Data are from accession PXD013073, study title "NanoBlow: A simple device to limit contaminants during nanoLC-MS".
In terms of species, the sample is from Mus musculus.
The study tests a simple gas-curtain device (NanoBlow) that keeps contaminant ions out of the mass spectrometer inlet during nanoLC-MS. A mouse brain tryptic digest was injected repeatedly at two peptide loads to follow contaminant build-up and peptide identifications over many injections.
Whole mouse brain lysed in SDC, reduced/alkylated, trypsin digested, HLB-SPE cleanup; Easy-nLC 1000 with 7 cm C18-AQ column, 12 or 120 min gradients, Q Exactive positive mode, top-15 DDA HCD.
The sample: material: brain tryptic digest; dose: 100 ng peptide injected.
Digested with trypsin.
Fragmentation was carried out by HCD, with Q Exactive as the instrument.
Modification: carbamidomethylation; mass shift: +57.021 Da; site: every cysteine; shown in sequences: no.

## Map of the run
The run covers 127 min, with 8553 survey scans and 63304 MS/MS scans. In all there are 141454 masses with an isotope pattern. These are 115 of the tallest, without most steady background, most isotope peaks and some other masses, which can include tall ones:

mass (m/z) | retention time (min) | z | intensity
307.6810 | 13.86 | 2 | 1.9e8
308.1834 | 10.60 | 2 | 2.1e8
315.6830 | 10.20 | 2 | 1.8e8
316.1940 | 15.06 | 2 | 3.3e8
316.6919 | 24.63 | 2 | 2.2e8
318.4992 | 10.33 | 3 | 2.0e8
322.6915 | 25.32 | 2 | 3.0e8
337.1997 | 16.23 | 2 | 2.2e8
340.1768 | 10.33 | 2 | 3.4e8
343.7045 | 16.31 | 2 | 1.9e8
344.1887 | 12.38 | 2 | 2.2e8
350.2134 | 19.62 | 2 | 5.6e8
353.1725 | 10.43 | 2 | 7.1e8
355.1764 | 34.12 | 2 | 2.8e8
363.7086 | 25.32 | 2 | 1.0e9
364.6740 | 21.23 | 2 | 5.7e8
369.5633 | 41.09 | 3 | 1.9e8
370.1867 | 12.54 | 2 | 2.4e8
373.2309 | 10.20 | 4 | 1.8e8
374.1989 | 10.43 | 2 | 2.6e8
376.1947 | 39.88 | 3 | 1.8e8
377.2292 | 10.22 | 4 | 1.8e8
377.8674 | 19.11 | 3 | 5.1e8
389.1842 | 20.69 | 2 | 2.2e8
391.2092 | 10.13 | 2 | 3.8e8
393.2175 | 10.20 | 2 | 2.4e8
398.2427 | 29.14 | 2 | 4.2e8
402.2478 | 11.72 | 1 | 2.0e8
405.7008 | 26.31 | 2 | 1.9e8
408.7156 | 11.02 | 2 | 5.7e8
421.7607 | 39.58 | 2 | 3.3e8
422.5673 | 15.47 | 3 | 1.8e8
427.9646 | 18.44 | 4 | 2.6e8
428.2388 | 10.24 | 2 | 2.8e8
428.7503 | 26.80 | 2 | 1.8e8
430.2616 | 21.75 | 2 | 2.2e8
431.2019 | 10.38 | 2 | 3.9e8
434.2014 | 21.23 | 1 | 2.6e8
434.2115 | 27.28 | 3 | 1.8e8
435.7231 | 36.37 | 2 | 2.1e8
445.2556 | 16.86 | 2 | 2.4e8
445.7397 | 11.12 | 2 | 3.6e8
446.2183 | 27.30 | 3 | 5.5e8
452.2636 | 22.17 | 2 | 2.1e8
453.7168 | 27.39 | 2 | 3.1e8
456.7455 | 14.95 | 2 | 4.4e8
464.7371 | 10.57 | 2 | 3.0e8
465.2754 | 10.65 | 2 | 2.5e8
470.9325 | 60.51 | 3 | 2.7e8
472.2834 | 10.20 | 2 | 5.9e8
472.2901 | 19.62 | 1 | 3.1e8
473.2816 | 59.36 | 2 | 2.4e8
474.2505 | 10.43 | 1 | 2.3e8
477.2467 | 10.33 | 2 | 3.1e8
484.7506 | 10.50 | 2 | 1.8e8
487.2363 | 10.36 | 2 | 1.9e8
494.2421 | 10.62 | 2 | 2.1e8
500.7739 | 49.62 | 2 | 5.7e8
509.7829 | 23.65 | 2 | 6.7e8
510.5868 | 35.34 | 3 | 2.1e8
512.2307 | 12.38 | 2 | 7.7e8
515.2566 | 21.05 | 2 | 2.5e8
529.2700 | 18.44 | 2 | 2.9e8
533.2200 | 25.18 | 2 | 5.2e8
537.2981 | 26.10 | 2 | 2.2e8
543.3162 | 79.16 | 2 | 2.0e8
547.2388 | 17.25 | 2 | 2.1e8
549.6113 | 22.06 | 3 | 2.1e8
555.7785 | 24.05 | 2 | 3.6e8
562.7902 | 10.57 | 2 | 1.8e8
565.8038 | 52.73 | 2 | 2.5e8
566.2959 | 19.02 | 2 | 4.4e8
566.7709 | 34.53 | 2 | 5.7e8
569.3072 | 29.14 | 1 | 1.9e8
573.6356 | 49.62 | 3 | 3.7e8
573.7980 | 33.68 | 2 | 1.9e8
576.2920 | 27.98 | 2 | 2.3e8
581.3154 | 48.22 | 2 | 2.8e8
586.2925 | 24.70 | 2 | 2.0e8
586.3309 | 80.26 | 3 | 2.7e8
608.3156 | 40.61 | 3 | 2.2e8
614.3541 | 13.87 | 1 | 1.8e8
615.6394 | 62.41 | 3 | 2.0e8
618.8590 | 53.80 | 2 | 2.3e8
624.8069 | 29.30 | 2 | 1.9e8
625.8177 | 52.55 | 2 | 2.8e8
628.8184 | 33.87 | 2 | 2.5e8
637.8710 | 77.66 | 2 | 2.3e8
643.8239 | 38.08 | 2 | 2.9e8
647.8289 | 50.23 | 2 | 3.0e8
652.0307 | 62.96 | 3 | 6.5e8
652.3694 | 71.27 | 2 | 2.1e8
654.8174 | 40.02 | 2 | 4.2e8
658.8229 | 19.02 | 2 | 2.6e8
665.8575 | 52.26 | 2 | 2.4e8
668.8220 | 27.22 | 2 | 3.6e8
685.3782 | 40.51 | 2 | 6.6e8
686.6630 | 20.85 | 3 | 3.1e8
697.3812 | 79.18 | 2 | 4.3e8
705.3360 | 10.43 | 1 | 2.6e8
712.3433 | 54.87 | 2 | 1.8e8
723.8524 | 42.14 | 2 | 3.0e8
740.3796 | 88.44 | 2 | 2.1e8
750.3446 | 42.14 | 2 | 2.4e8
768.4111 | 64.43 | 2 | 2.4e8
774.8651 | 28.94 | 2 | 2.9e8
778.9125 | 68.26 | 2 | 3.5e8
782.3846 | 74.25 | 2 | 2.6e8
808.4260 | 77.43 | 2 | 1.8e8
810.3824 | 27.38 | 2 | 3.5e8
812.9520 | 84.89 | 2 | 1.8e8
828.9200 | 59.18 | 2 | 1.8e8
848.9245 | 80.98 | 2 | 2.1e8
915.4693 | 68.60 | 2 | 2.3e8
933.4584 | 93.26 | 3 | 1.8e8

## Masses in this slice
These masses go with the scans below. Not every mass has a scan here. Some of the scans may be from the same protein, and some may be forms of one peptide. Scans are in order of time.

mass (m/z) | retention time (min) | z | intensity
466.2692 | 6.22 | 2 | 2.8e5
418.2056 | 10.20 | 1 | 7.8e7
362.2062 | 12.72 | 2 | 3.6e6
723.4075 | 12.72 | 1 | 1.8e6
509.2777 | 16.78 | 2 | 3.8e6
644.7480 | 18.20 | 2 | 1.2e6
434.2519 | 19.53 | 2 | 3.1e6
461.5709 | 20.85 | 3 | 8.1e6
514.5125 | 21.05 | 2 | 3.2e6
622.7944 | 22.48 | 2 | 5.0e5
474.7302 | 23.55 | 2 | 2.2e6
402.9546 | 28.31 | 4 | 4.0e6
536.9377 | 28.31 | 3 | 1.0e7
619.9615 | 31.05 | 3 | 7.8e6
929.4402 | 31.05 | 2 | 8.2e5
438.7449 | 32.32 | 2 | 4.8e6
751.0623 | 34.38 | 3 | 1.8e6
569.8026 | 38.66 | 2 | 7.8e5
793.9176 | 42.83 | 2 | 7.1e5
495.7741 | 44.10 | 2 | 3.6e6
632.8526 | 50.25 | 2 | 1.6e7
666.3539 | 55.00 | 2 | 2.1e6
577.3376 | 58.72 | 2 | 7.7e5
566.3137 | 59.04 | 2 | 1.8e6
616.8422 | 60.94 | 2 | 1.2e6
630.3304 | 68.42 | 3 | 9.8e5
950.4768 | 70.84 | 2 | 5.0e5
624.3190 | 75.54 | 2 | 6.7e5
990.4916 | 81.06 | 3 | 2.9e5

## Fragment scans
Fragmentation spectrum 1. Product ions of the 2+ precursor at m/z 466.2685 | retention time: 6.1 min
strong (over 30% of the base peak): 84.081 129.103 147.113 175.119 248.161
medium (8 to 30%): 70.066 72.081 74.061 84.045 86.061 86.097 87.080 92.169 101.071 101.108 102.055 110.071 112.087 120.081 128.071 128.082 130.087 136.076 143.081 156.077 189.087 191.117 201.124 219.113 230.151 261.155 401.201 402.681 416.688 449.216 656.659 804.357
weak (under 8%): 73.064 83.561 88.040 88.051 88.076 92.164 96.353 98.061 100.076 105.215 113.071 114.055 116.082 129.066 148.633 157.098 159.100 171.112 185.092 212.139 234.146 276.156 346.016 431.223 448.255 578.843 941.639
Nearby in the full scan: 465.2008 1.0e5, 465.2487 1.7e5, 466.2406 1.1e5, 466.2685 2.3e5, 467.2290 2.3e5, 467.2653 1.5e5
Peptide: no confident match

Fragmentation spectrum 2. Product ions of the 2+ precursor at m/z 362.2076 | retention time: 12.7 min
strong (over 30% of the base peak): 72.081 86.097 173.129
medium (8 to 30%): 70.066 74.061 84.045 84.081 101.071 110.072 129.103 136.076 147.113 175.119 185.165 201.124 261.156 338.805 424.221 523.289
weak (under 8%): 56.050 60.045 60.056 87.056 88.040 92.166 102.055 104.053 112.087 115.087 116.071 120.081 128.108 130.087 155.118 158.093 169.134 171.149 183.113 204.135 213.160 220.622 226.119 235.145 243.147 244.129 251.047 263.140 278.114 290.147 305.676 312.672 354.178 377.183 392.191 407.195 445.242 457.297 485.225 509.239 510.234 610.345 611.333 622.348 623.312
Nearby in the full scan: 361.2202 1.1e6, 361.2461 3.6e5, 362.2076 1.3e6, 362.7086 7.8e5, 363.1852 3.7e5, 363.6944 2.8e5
Peptide: TVVYGGK, probability 0.99
Assignments:
| m/z | ion |
|---|---|
| 72.081 | imm V |
| 74.061 | a1 |
| 84.081 | imm K-NH3 |
| 129.103 | y1-H2O |
| 130.087 | y1-NH3 |
| 136.076 | imm Y |
| 147.113 | y1 |
| 173.129 | a2 |
| 183.113 | b2-H2O |
| 201.124 | b2 |
| 204.135 | y2 |
| 235.145 | internal VY-CO |
| 243.147 | y3-H2O |
| 244.129 | y3-NH3 |
| 261.156 | y3 |
| 263.140 | internal VY |
| 278.114 | internal YGG |
| 377.183 | internal VYGG |
| 407.195 | y4-NH3 |
| 424.221 | y4 |
| 445.242 | b4-H2O |
| 523.289 | y5 |

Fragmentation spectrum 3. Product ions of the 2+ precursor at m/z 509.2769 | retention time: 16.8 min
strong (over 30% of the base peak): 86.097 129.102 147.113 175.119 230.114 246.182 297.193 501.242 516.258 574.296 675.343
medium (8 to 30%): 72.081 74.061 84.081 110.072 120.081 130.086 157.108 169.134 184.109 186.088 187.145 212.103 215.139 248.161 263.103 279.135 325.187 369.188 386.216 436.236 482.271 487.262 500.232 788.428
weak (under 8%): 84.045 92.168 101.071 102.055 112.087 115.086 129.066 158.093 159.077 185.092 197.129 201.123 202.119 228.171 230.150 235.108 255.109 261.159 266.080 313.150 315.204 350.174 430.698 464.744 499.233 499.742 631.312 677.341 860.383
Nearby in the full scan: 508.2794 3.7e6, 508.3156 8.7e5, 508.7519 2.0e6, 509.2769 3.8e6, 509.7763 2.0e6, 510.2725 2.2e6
Peptide: AGTITSTPNR, probability 0.99
Assignments:
| m/z | ion |
|---|---|
| 74.061 | imm T |
| 86.097 | imm L/I |
| 101.071 | a2 |
| 112.087 | imm R-NH3 |
| 129.066 | b2 |
| 157.108 | y1-H2O |
| 158.093 | y1-NH3 |
| 159.077 | internal GT |
| 175.119 | y1 |
| 187.145 | internal TI-CO |
| 197.129 | internal TI-H2O |
| 202.119 | a3 |
| 212.103 | b3-H2O |
| 215.139 | internal TI |
| 230.114 | b3 |
| 279.135 | y5-NH3 2+ |
| 313.150 | internal TPN |
| 325.187 | b4-H2O |
| 369.188 | y3-NH3 |
| 386.216 | y3 |
| 436.236 | y8-H2O 2+ |
| 464.744 | y9-H2O 2+ |
| 487.262 | y4 |
| 574.296 | y5 |
| 675.343 | y6 |
| 788.428 | y7 |

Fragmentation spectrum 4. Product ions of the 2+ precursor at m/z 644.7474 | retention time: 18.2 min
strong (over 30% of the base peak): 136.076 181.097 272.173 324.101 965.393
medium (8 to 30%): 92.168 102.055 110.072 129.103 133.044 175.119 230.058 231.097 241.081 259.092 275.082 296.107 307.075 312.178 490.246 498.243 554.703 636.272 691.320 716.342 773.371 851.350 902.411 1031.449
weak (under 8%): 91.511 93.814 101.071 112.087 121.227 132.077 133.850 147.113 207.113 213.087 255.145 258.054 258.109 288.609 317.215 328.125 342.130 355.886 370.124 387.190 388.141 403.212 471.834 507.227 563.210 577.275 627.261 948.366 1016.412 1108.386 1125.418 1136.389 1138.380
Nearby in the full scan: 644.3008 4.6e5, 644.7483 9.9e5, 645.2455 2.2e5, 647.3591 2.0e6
Peptide: YCNCNSSMPR, probability 0.99
Assignments:
| m/z | ion |
|---|---|
| 112.087 | imm R-NH3 |
| 133.044 | imm C(cam) |
| 136.076 | imm Y |
| 175.119 | y1 |
| 255.145 | y2-NH3 |
| 272.173 | y2 |
| 275.082 | internal CN |
| 296.107 | a2 |
| 324.101 | b2 |
| 403.212 | y3 |
| 490.246 | y4 |
| 554.703 | y9-NH3 2+ |
| 563.210 | y9 2+ |
| 577.275 | y5 |
| 691.320 | y6 |
| 851.350 | y7 |
| 948.366 | y8-NH3 |
| 965.393 | y8 |
| 1108.386 | y9-NH3 |
| 1125.418 | y9 |

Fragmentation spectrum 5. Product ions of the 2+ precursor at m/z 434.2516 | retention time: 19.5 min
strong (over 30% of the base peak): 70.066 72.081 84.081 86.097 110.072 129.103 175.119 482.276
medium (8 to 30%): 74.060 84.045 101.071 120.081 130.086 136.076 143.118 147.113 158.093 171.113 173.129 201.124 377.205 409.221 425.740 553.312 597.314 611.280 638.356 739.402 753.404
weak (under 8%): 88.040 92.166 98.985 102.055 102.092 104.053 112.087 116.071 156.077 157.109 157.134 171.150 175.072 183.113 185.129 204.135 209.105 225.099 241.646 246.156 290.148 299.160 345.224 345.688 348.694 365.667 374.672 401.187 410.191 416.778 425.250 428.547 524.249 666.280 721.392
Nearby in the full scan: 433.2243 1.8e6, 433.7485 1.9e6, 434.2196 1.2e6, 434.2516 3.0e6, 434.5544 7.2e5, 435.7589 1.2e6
Peptide: IGVDHVAR via the M+1 peak, probability 0.90
Assignments:
| m/z | ion |
|---|---|
| 72.081 | imm V |
| 86.097 | imm L/I |
| 88.040 | imm D |
| 110.072 | imm H |
| 112.087 | imm R-NH3 |
| 143.118 | a2 |
| 157.109 | y1-H2O |
| 158.093 | y1-NH3 |
| 171.113 | b2 |
| 175.119 | y1 |
| 241.646 | y4 2+ |
| 246.156 | y2 |
| 299.160 | y5 2+ |
| 345.224 | y3 |
| 348.694 | y6 2+ |
| 377.205 | y7 2+ |
| 597.314 | y5 |
| 753.404 | y7 |

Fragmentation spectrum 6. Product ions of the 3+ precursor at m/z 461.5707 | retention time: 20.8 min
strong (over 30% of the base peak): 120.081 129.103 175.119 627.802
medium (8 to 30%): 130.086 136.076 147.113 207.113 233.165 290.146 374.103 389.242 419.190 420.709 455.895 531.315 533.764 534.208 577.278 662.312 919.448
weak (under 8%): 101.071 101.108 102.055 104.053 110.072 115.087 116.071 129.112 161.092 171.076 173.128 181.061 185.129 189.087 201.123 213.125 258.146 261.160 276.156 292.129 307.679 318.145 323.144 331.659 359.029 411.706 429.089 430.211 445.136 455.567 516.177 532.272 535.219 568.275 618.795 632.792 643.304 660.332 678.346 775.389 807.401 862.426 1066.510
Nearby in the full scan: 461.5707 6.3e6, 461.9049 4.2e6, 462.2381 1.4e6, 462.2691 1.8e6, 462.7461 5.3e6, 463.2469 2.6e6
Peptide: KTSFGSLKDEDR, probability 0.99
Assignments:
| m/z | ion |
|---|---|
| 101.108 | a1 |
| 102.055 | imm E |
| 120.081 | imm F |
| 129.112 | imm R |
| 161.092 | internal TS-CO |
| 171.076 | internal TS-H2O |
| 173.128 | internal SL-CO |
| 175.119 | y1 |
| 189.087 | internal TS |
| 201.123 | internal SL |
| 213.125 | b2-NH3 |
| 258.146 | internal GSL |
| 290.146 | y2 |
| 292.129 | internal SFG |
| 323.144 | y5-NH3 2+ |
| 331.659 | y5 2+ |
| 419.190 | y3 |
| 455.567 | p-H2O 3+ |
| 455.895 | p-NH3 3+ |
| 533.764 | y9 2+ |
| 568.275 | y10-H2O 2+ |
| 577.278 | y10 2+ |
| 618.795 | y11-H2O 2+ |
| 627.802 | y11 2+ |
| 662.312 | y5 |
| 775.389 | y6 |
| 862.426 | y7 |
| 919.448 | y8 |
| 1066.510 | y9 |

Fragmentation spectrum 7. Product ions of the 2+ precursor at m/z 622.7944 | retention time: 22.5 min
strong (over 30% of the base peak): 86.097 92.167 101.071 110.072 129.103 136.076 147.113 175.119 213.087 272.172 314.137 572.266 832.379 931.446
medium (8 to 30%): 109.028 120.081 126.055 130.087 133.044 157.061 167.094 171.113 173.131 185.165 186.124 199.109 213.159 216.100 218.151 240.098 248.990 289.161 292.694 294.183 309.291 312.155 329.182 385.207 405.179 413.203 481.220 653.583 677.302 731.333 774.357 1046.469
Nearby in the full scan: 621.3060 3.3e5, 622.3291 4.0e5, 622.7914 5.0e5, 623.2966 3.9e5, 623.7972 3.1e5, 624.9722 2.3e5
Peptide: TPDVTQN[Deamidated]SEPR, probability 0.50 / TPDVTQ[Deamidated]NSEPR, probability 0.45
Assignments (best match):
| m/z | ion |
|---|---|
| 101.071 | imm Q |
| 171.113 | a2 |
| 175.119 | y1 |
| 199.109 | b2 |
| 272.172 | y2 |
| 312.155 | internal PDV |
| 314.137 | b3 |
| 329.182 | internal VTQ |
| 385.207 | a4 |
| 413.203 | b4 |
| 572.266 | y10 2+ |
| 731.333 | y6 |
| 832.379 | y7 |
| 931.446 | y8 |
| 1046.469 | y9 |

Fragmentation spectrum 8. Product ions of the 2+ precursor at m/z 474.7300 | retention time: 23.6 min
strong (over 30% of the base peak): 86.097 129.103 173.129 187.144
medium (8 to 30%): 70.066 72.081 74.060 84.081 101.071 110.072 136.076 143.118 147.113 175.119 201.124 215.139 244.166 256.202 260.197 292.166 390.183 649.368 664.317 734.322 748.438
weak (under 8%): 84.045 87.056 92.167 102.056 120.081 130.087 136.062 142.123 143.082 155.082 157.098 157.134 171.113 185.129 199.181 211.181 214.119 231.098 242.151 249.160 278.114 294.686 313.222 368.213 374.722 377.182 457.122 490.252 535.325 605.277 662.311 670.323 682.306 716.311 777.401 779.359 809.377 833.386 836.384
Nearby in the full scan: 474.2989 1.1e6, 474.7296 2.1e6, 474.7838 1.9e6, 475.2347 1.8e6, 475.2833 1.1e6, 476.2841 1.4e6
Peptide: TIEDDDLK, probability 0.99
Assignments:
| m/z | ion |
|---|---|
| 74.060 | a1 |
| 84.045 | imm E-H2O |
| 84.081 | imm K-NH3 |
| 86.097 | imm L/I |
| 102.056 | imm E |
| 129.103 | y1-H2O |
| 130.087 | y1-NH3 |
| 147.113 | y1 |
| 187.144 | a2 |
| 215.139 | b2 |
| 260.197 | y2 |
| 490.252 | y4 |
| 605.277 | y5 |
| 716.311 | y6-H2O |
| 734.322 | y6 |

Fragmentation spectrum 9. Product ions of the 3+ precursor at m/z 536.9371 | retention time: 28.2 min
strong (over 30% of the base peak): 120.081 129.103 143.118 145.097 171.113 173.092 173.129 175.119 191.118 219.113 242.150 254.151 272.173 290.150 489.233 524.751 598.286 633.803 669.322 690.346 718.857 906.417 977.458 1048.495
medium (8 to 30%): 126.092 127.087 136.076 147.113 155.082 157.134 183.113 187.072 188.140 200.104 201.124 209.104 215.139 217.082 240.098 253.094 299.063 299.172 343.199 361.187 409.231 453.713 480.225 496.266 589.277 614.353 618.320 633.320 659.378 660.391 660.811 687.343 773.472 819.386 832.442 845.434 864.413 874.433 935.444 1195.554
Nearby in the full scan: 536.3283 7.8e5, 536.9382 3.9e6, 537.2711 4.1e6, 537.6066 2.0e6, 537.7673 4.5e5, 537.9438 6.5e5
Peptide: ATVAAFAASEGHSHPR, probability 0.99
Assignments:
| m/z | ion |
|---|---|
| 120.081 | imm F |
| 143.118 | internal VA-CO |
| 145.097 | a2 |
| 155.082 | b2-H2O |
| 171.113 | internal VA |
| 173.092 | b2 |
| 173.129 | internal TV-CO |
| 175.119 | y1 |
| 183.113 | internal TV-H2O |
| 187.072 | internal EG |
| 191.118 | internal AF-CO |
| 201.124 | internal TV |
| 217.082 | internal SE |
| 219.113 | internal AF |
| 242.150 | internal VAA |
| 254.151 | b3-H2O |
| 272.173 | y2 |
| 290.150 | internal AAF |
| 343.199 | b4 |
| 361.187 | internal AAFA |
| 409.231 | y3 |
| 453.713 | y8 2+ |
| 480.225 | y9-H2O 2+ |
| 489.233 | y9 2+ |
| 496.266 | y4 |
| 524.751 | y10 2+ |
| 589.277 | y11-H2O 2+ |
| 598.286 | y11 2+ |
| 633.320 | y5 |
| 633.803 | y12 2+ |
| 660.811 | y13-NH3 2+ |
| 669.322 | b14 2+ |
| 690.346 | y6 |
| 718.857 | y14 2+ |
| 819.386 | y7 |
| 906.417 | y8 |
| 977.458 | y9 |
| 1048.495 | y10 |
| 1195.554 | y11 |

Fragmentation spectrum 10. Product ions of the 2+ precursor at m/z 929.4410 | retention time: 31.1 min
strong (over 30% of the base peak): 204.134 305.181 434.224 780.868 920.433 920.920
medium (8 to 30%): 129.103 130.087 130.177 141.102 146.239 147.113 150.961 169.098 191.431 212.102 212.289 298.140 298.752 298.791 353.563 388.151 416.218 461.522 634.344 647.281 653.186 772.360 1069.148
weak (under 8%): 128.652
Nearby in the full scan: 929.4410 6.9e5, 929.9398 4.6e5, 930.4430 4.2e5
Peptide: APEPNNHTEYASIETGK, probability 0.90
Assignments:
| m/z | ion |
|---|---|
| 129.103 | y1-H2O |
| 130.087 | y1-NH3 |
| 141.102 | a2 |
| 147.113 | y1 |
| 169.098 | b2 |
| 204.134 | y2 |
| 212.102 | internal PN |
| 298.140 | b3 |
| 305.181 | y3 |
| 416.218 | y4-H2O |
| 434.224 | y4 |
| 634.344 | y6 |
| 647.281 | b12-H2O 2+ |
| 772.360 | y14-NH3 2+ |
| 780.868 | y14 2+ |
| 920.433 | p-H2O 2+ |
| 920.920 | p-NH3 2+ |

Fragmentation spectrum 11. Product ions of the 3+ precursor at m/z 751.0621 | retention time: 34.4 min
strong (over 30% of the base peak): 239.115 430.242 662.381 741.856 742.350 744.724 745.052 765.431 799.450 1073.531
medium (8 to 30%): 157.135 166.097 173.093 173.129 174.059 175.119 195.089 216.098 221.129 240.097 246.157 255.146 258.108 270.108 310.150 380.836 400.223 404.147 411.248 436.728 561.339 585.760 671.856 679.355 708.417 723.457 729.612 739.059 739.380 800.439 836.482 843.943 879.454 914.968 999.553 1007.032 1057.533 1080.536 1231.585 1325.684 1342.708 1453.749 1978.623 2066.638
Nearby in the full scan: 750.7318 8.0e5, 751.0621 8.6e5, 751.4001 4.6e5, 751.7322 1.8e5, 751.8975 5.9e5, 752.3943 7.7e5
Peptide: HTALAANTQ[Deamidated]SQQSIHTTTLAR, probability 0.75 / HTALAANTQSQQSIHTTTLAR via the M+1 peak, probability 0.15 / HTALAAN[Deamidated]TQSQQSIHTTTLAR, probability 0.05
Assignments (best match):
| m/z | ion |
|---|---|
| 173.093 | internal TA |
| 175.119 | y1 |
| 216.098 | internal NT |
| 239.115 | b2 |
| 246.157 | y2 |
| 310.150 | b3 |
| 400.223 | y7 2+ |
| 561.339 | y5 |
| 662.381 | y6 |
| 671.856 | y12 2+ |
| 679.355 | b7 |
| 745.052 | p-H2O 3+ |
| 799.450 | y7 |
| 879.454 | y16 2+ |
| 914.968 | y17 2+ |
| 999.553 | y9 |
| 1007.032 | y19 2+ |
| 1057.533 | y20 2+ |
| 1325.684 | y12-NH3 |
| 1342.708 | y12 |
| 1453.749 | y13-H2O |

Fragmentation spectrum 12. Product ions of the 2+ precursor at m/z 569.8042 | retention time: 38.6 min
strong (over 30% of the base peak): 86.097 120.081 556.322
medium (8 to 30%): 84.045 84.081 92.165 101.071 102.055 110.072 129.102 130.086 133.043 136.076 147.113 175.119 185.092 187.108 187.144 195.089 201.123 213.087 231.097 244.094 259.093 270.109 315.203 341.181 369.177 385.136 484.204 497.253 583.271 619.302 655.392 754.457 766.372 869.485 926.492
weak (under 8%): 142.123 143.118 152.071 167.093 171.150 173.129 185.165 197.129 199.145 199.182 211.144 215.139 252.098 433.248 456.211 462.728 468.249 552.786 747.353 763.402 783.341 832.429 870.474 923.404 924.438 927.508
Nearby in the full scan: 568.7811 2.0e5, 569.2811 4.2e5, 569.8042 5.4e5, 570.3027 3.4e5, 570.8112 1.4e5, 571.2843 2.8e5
Peptide: DPGDVVPVGQR, probability 0.99
Assignments:
| m/z | ion |
|---|---|
| 84.045 | imm Q-NH3 |
| 101.071 | imm Q |
| 175.119 | y1 |
| 185.092 | a2 |
| 213.087 | b2 |
| 252.098 | b3-H2O |
| 270.109 | b3 |
| 369.177 | internal PGDV |
| 385.136 | b4 |
| 456.211 | a5 |
| 468.249 | internal PGDVV |
| 484.204 | b5 |
| 556.322 | y5 |
| 583.271 | b6 |
| 655.392 | y6 |
| 754.457 | y7 |
| 869.485 | y8 |

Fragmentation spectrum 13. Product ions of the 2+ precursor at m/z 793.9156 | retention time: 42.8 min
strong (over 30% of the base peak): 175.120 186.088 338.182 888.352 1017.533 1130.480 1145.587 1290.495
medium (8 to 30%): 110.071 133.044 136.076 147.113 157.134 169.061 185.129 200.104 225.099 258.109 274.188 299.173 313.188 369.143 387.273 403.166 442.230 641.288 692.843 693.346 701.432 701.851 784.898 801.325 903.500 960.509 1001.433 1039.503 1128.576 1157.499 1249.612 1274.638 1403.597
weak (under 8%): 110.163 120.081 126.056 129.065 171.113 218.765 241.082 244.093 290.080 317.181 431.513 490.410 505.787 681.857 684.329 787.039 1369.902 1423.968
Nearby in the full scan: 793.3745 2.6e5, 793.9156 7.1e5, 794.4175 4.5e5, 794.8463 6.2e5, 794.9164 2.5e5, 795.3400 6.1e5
Peptide: LAQEQGGSDNSLLVR, probability 0.99
Assignments:
| m/z | ion |
|---|---|
| 157.134 | a2 |
| 175.120 | y1 |
| 185.129 | b2 |
| 186.088 | internal QG |
| 200.104 | internal AQ |
| 258.109 | internal QE |
| 274.188 | y2 |
| 313.188 | b3 |
| 387.273 | y3 |
| 442.230 | b4 |
| 684.329 | b7 |
| 692.843 | y13-H2O 2+ |
| 693.346 | y13-H2O 2+ 13C |
| 701.432 | y6 |
| 701.851 | y13 2+ |
| 903.500 | y8 |
| 960.509 | y9 |
| 1017.533 | y10 |
| 1128.576 | y11-NH3 |
| 1145.587 | y11 |
| 1274.638 | y12 |

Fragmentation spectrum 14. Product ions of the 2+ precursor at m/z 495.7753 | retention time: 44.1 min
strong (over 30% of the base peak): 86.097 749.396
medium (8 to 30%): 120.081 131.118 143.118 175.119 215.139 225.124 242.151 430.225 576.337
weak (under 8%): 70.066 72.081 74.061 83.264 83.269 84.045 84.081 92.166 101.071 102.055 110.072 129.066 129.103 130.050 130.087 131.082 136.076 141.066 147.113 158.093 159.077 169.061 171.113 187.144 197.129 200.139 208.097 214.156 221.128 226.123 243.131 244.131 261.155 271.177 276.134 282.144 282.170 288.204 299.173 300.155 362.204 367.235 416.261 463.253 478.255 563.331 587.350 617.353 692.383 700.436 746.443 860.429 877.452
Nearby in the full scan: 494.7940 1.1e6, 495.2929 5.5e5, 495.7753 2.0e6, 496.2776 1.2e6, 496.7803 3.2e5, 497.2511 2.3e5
Peptide: LQGEFQLR, probability 0.99
Assignments:
| m/z | ion |
|---|---|
| 84.045 | imm E-H2O |
| 86.097 | imm L/I |
| 101.071 | imm Q |
| 102.055 | imm E |
| 120.081 | imm F |
| 158.093 | y1-NH3 |
| 175.119 | y1 |
| 214.156 | a2 |
| 225.124 | b2-NH3 |
| 242.151 | b2 |
| 271.177 | a3 |
| 276.134 | internal FQ |
| 282.144 | b3-NH3 |
| 282.170 | y4 2+ |
| 288.204 | y2 |
| 299.173 | b3 |
| 416.261 | y3 |
| 430.225 | y7-H2O 2+ |
| 563.331 | y4 |
| 749.396 | y6 |
| 860.429 | y7-NH3 |
| 877.452 | y7 |

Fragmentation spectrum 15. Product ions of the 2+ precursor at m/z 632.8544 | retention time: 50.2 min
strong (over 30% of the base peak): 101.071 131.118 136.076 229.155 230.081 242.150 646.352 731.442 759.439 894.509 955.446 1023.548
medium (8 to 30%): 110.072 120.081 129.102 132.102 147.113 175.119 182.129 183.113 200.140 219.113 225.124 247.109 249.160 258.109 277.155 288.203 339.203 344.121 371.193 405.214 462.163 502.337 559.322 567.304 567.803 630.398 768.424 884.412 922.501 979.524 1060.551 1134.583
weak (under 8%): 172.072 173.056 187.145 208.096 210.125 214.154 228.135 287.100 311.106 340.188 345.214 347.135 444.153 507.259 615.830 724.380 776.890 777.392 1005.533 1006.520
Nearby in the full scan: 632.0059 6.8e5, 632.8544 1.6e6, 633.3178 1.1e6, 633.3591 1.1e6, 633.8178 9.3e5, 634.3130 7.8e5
Peptide: LQEYTQTILR, probability 0.99
Assignments:
| m/z | ion |
|---|---|
| 101.071 | imm Q |
| 136.076 | imm Y |
| 175.119 | y1 |
| 214.154 | a2 |
| 225.124 | b2-NH3 |
| 242.150 | b2 |
| 258.109 | internal QE |
| 288.203 | y2 |
| 371.193 | b3 |
| 502.337 | y4 |
| 567.304 | y9-H2O 2+ |
| 567.803 | y9-H2O 2+ 13C |
| 630.398 | y5 |
| 731.442 | y6 |
| 894.509 | y7 |
| 1005.533 | y8-H2O |
| 1006.520 | y8-NH3 |
| 1023.548 | y8 |
| 1134.583 | y9-NH3 |
Likely co-fragmented peptide: DGNGYISAAELR, 2+, precursor 633.32. Ions: b2 173.056, b3 287.100, b4 344.121, y5 559.322, y6 646.352, y7 759.439, y8 922.501, y9 979.524

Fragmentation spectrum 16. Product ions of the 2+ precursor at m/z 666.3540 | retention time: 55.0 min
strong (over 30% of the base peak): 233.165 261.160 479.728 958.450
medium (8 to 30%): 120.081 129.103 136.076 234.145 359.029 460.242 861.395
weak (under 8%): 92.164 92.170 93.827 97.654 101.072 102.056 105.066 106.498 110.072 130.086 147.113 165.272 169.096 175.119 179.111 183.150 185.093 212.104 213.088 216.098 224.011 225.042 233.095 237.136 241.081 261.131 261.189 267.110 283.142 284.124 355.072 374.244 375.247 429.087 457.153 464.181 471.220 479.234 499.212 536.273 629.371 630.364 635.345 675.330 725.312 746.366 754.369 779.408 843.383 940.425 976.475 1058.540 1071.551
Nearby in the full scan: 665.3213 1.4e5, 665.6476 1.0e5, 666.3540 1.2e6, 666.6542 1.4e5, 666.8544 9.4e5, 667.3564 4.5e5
Peptide: FLIPN[Deamidated]ASQPESK, probability 0.99
Assignments:
| m/z | ion |
|---|---|
| 101.072 | imm Q |
| 102.056 | imm E |
| 120.081 | imm F |
| 129.103 | y1-H2O |
| 130.086 | y1-NH3 |
| 147.113 | y1 |
| 185.093 | internal PN[Deamidated]-CO |
| 213.088 | internal PN[Deamidated] |
| 216.098 | internal SQ |
| 233.165 | a2 |
| 234.145 | y2 |
| 261.160 | b2 |
| 284.124 | internal PN[Deamidated]A |
| 374.244 | b3 |
| 460.242 | y4 |
| 479.728 | y9 2+ |
| 499.212 | internal PN[Deamidated]ASQ |
| 536.273 | y10 2+ |
| 675.330 | y6 |
| 746.366 | y7 |
| 843.383 | y8-H2O |
| 861.395 | y8 |
| 958.450 | y9 |

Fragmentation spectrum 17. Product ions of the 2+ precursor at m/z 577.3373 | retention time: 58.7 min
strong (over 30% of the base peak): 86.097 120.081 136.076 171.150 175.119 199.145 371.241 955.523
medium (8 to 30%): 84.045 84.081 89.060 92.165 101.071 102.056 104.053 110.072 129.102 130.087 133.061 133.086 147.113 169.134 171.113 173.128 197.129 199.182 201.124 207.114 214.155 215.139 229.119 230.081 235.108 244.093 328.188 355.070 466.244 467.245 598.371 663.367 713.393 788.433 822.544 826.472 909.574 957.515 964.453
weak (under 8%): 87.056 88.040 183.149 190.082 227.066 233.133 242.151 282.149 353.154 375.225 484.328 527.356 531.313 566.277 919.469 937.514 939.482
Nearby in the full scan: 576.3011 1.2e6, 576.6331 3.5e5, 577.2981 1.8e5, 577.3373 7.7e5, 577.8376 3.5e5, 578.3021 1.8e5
Peptide: VVELDNIPVR, probability 0.99
Assignments:
| m/z | ion |
|---|---|
| 84.045 | imm E-H2O |
| 86.097 | imm L/I |
| 87.056 | imm N |
| 88.040 | imm D |
| 102.056 | imm E |
| 169.134 | internal PV-CO |
| 171.150 | a2 |
| 175.119 | y1 |
| 197.129 | internal PV |
| 199.145 | b2 |
| 201.124 | internal VE-CO |
| 229.119 | internal VE |
| 328.188 | b3 |
| 371.241 | y3 |
| 484.328 | y4 |
| 598.371 | y5 |
| 713.393 | y6 |
| 826.472 | y7 |
| 937.514 | y8-H2O |
| 955.523 | y8 |

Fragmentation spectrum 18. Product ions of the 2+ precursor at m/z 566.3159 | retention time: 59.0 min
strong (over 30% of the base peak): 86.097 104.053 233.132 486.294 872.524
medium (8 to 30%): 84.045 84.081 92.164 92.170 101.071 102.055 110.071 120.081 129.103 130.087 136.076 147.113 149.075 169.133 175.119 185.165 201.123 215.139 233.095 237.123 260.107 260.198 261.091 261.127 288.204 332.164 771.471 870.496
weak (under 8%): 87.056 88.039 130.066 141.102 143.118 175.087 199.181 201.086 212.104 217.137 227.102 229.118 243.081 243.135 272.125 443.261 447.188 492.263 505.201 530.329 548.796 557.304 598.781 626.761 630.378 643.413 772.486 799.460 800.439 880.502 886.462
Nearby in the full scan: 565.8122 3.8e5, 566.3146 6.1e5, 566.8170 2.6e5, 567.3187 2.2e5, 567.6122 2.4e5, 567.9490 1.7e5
Peptide: MQTQLLELR, probability 0.99
Assignments:
| m/z | ion |
|---|---|
| 84.045 | imm E-H2O |
| 86.097 | imm L/I |
| 101.071 | imm Q |
| 102.055 | imm E |
| 104.053 | imm M |
| 175.119 | y1 |
| 243.081 | b2-NH3 |
| 260.107 | b2 |
| 288.204 | y2 |
| 530.329 | y4 |
| 557.304 | p-H2O 2+ |
| 643.413 | y5 |
| 771.471 | y6 |
| 872.524 | y7 |

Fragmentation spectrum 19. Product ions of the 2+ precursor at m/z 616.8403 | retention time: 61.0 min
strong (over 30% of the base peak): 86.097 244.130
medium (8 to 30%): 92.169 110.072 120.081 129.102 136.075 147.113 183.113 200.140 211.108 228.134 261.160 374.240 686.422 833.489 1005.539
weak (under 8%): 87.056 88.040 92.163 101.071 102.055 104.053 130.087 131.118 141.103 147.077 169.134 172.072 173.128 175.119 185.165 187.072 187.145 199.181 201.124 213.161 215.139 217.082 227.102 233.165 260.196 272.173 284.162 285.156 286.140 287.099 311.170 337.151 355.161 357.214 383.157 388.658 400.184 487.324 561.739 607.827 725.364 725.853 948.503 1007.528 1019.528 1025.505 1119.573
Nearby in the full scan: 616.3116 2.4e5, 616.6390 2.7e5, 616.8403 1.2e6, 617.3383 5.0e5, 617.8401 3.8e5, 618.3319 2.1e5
Peptide: LNGDFAQLNLK, probability 0.99
Assignments:
| m/z | ion |
|---|---|
| 86.097 | imm L/I |
| 87.056 | imm N |
| 88.040 | imm D |
| 101.071 | imm Q |
| 120.081 | imm F |
| 129.102 | y1-H2O |
| 130.087 | y1-NH3 |
| 147.113 | y1 |
| 172.072 | internal NG |
| 200.140 | a2 |
| 211.108 | b2-NH3 |
| 228.134 | b2 |
| 260.196 | y2 |
| 285.156 | b3 |
| 287.099 | internal NGD |
| 357.214 | y3-NH3 |
| 374.240 | y3 |
| 383.157 | b4-NH3 |
| 400.184 | b4 |
| 487.324 | y4 |
| 607.827 | p-H2O 2+ |
| 686.422 | y6 |
| 833.489 | y7 |
| 1005.539 | y9 |
| 1119.573 | y10 |

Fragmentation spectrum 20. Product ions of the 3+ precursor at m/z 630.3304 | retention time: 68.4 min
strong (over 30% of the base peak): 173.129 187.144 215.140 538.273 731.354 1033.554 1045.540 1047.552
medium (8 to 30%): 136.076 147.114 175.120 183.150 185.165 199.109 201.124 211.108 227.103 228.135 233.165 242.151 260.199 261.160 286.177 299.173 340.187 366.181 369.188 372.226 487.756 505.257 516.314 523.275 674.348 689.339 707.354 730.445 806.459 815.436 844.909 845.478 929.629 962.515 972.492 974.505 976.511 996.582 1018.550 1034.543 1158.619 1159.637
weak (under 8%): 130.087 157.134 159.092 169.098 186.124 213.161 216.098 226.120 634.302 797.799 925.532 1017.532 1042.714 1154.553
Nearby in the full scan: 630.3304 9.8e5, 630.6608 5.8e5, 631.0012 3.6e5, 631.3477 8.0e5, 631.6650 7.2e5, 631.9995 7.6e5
Peptide: RPDPGPSPLGAIPELGCR, probability 0.99
Assignments:
| m/z | ion |
|---|---|
| 175.120 | y1 |
| 242.151 | internal LGA |
| 340.187 | internal IPE |
| 366.181 | y6 2+ |
| 369.188 | b3 |
| 487.756 | b10 2+ |
| 505.257 | y4 |
| 523.275 | b11 2+ |
| 634.302 | y5 |
| 689.339 | b7-H2O |
| 707.354 | b7 |
| 731.354 | y6 |
| 972.492 | y9 |
| 974.505 | b10 |
| 1045.540 | b11 |
| 1158.619 | b12 |

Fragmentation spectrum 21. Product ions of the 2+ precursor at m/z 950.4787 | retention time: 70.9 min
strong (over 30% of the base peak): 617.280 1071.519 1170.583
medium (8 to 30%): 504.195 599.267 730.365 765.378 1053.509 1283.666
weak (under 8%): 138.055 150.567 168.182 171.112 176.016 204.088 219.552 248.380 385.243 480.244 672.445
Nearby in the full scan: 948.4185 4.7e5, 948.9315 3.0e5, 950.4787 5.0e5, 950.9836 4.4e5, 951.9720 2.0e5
Peptide: SSEEALIVPPDAVAVDCK, probability 0.60 / anything else, probability 0.40
Assignments:
| m/z | ion |
|---|---|
| 171.112 | internal AV |
| 480.244 | internal PPDAV |
| 504.195 | b5 |
| 599.267 | b6-H2O |
| 617.280 | b6 |
| 730.365 | b7 |
| 1053.509 | y10-H2O |
| 1071.519 | y10 |
| 1170.583 | y11 |
| 1283.666 | y12 |

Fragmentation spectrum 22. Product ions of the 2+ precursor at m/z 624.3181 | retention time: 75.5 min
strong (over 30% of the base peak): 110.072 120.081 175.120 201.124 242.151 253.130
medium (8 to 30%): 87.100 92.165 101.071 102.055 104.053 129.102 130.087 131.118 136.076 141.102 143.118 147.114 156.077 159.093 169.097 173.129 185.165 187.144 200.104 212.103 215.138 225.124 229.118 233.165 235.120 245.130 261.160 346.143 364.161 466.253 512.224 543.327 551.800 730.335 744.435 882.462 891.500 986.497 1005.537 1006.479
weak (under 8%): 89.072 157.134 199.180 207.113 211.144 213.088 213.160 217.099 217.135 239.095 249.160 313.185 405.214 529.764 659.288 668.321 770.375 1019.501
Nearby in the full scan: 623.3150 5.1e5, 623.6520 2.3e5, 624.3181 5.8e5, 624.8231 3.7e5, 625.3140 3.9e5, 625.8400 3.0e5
Peptide: LQYLAFMQPH, probability 0.99
Assignments:
| m/z | ion |
|---|---|
| 101.071 | imm Q |
| 104.053 | imm M |
| 110.072 | imm H |
| 120.081 | imm F |
| 136.076 | imm Y |
| 156.077 | y1 |
| 225.124 | b2-NH3 |
| 235.120 | y2-H2O |
| 242.151 | b2 |
| 253.130 | y2 |
| 364.161 | y3-NH3 |
| 405.214 | b3 |
| 512.224 | y4 |
| 659.288 | y5 |
| 730.335 | y6 |
| 1006.479 | y8 |

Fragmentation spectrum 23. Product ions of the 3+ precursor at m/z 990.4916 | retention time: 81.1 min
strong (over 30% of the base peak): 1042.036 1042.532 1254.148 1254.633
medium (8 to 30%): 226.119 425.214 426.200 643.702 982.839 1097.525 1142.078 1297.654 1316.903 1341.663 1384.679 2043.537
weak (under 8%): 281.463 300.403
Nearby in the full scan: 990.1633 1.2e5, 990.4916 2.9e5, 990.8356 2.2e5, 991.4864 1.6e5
Peptide: SLSSSPQAQ[Deamidated]PPRPAELSDEEVAELFQR, probability 0.25 / SLSSSPQAQPPRPAELSDEEVAELFQ[Deamidated]R, probability 0.15 / SLSSSPQAQPPRPAELSDEEVAELFQR via the M+1 peak, probability 0.10 / anything else, probability 0.50
Assignments (best match):
| m/z | ion |
|---|---|
| 226.119 | internal PQ |
| 426.200 | internal PQAQ[Deamidated] |
| 1042.036 | y18 2+ |
| 1042.532 | y18 2+ 13C |
| 1097.525 | y19-H2O 2+ |
| 1142.078 | y20 2+ |
| 1254.633 | y22 2+ |
| 1341.663 | y24 2+ |

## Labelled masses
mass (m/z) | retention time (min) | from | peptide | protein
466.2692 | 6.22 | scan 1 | unassigned | -
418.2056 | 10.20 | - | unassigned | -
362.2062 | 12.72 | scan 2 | TVVYGGK | Aldh7a1
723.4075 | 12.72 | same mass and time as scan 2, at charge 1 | TVVYGGK | Aldh7a1
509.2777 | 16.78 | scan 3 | AGTITSTPNR | Ppm1h
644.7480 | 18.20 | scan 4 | YCNCNSSMPR | Pacs1
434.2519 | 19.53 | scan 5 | IGVDHVAR via the M+1 peak | -
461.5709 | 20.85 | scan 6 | KTSFGSLKDEDR | Ndufv1
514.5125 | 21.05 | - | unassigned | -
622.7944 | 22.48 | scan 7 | TPDVTQN[Deamidated]SEPR (site uncertain) | Homer1
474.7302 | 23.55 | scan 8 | TIEDDDLK | Ppm1h
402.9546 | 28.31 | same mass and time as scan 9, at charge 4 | ATVAAFAASEGHSHPR | Lin7a (or a close relative)
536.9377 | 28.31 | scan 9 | ATVAAFAASEGHSHPR | Lin7a (or a close relative)
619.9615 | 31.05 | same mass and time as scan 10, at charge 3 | APEPNNHTEYASIETGK | Sirpa
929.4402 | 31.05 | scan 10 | APEPNNHTEYASIETGK | Sirpa
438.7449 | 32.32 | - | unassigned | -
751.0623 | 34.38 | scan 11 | HTALAANTQ[Deamidated]SQQSIHTTTLAR (modification uncertain) | Wdr7
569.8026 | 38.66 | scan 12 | DPGDVVPVGQR | Itm2b
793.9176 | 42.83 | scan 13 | LAQEQGGSDNSLLVR | Vps51
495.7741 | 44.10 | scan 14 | LQGEFQLR | Dync1h1
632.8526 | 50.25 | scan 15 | LQEYTQTILR | Calb2
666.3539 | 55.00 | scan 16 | FLIPN[Deamidated]ASQPESK | Ywhaz
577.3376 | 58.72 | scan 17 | VVELDNIPVR | Vps13a
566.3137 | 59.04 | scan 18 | MQTQLLELR | Gripap1
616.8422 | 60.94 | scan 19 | LNGDFAQLNLK | Cdh2
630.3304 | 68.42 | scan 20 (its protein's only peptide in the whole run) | RPDPGPSPLGAIPELGCR | Iqsec1 (rests on one peptide)
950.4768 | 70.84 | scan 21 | SSEEALIVPPDAVAVDCK (uncertain) | Itm2b, if the peptide is right
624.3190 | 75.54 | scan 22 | LQYLAFMQPH | Ppm1h
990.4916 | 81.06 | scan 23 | SLSSSPQAQ[Deamidated]PPRPAELSDEEVAELFQR (only a guess) | Gripap1, if the peptide is right

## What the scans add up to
- Scans 3, 8 and 22: 3 peptides of Protein phosphatase 1H (Ppm1h, Q3UYC0). These scans cover residues 107-116, 314-323 and 361-368 of its 513 residues.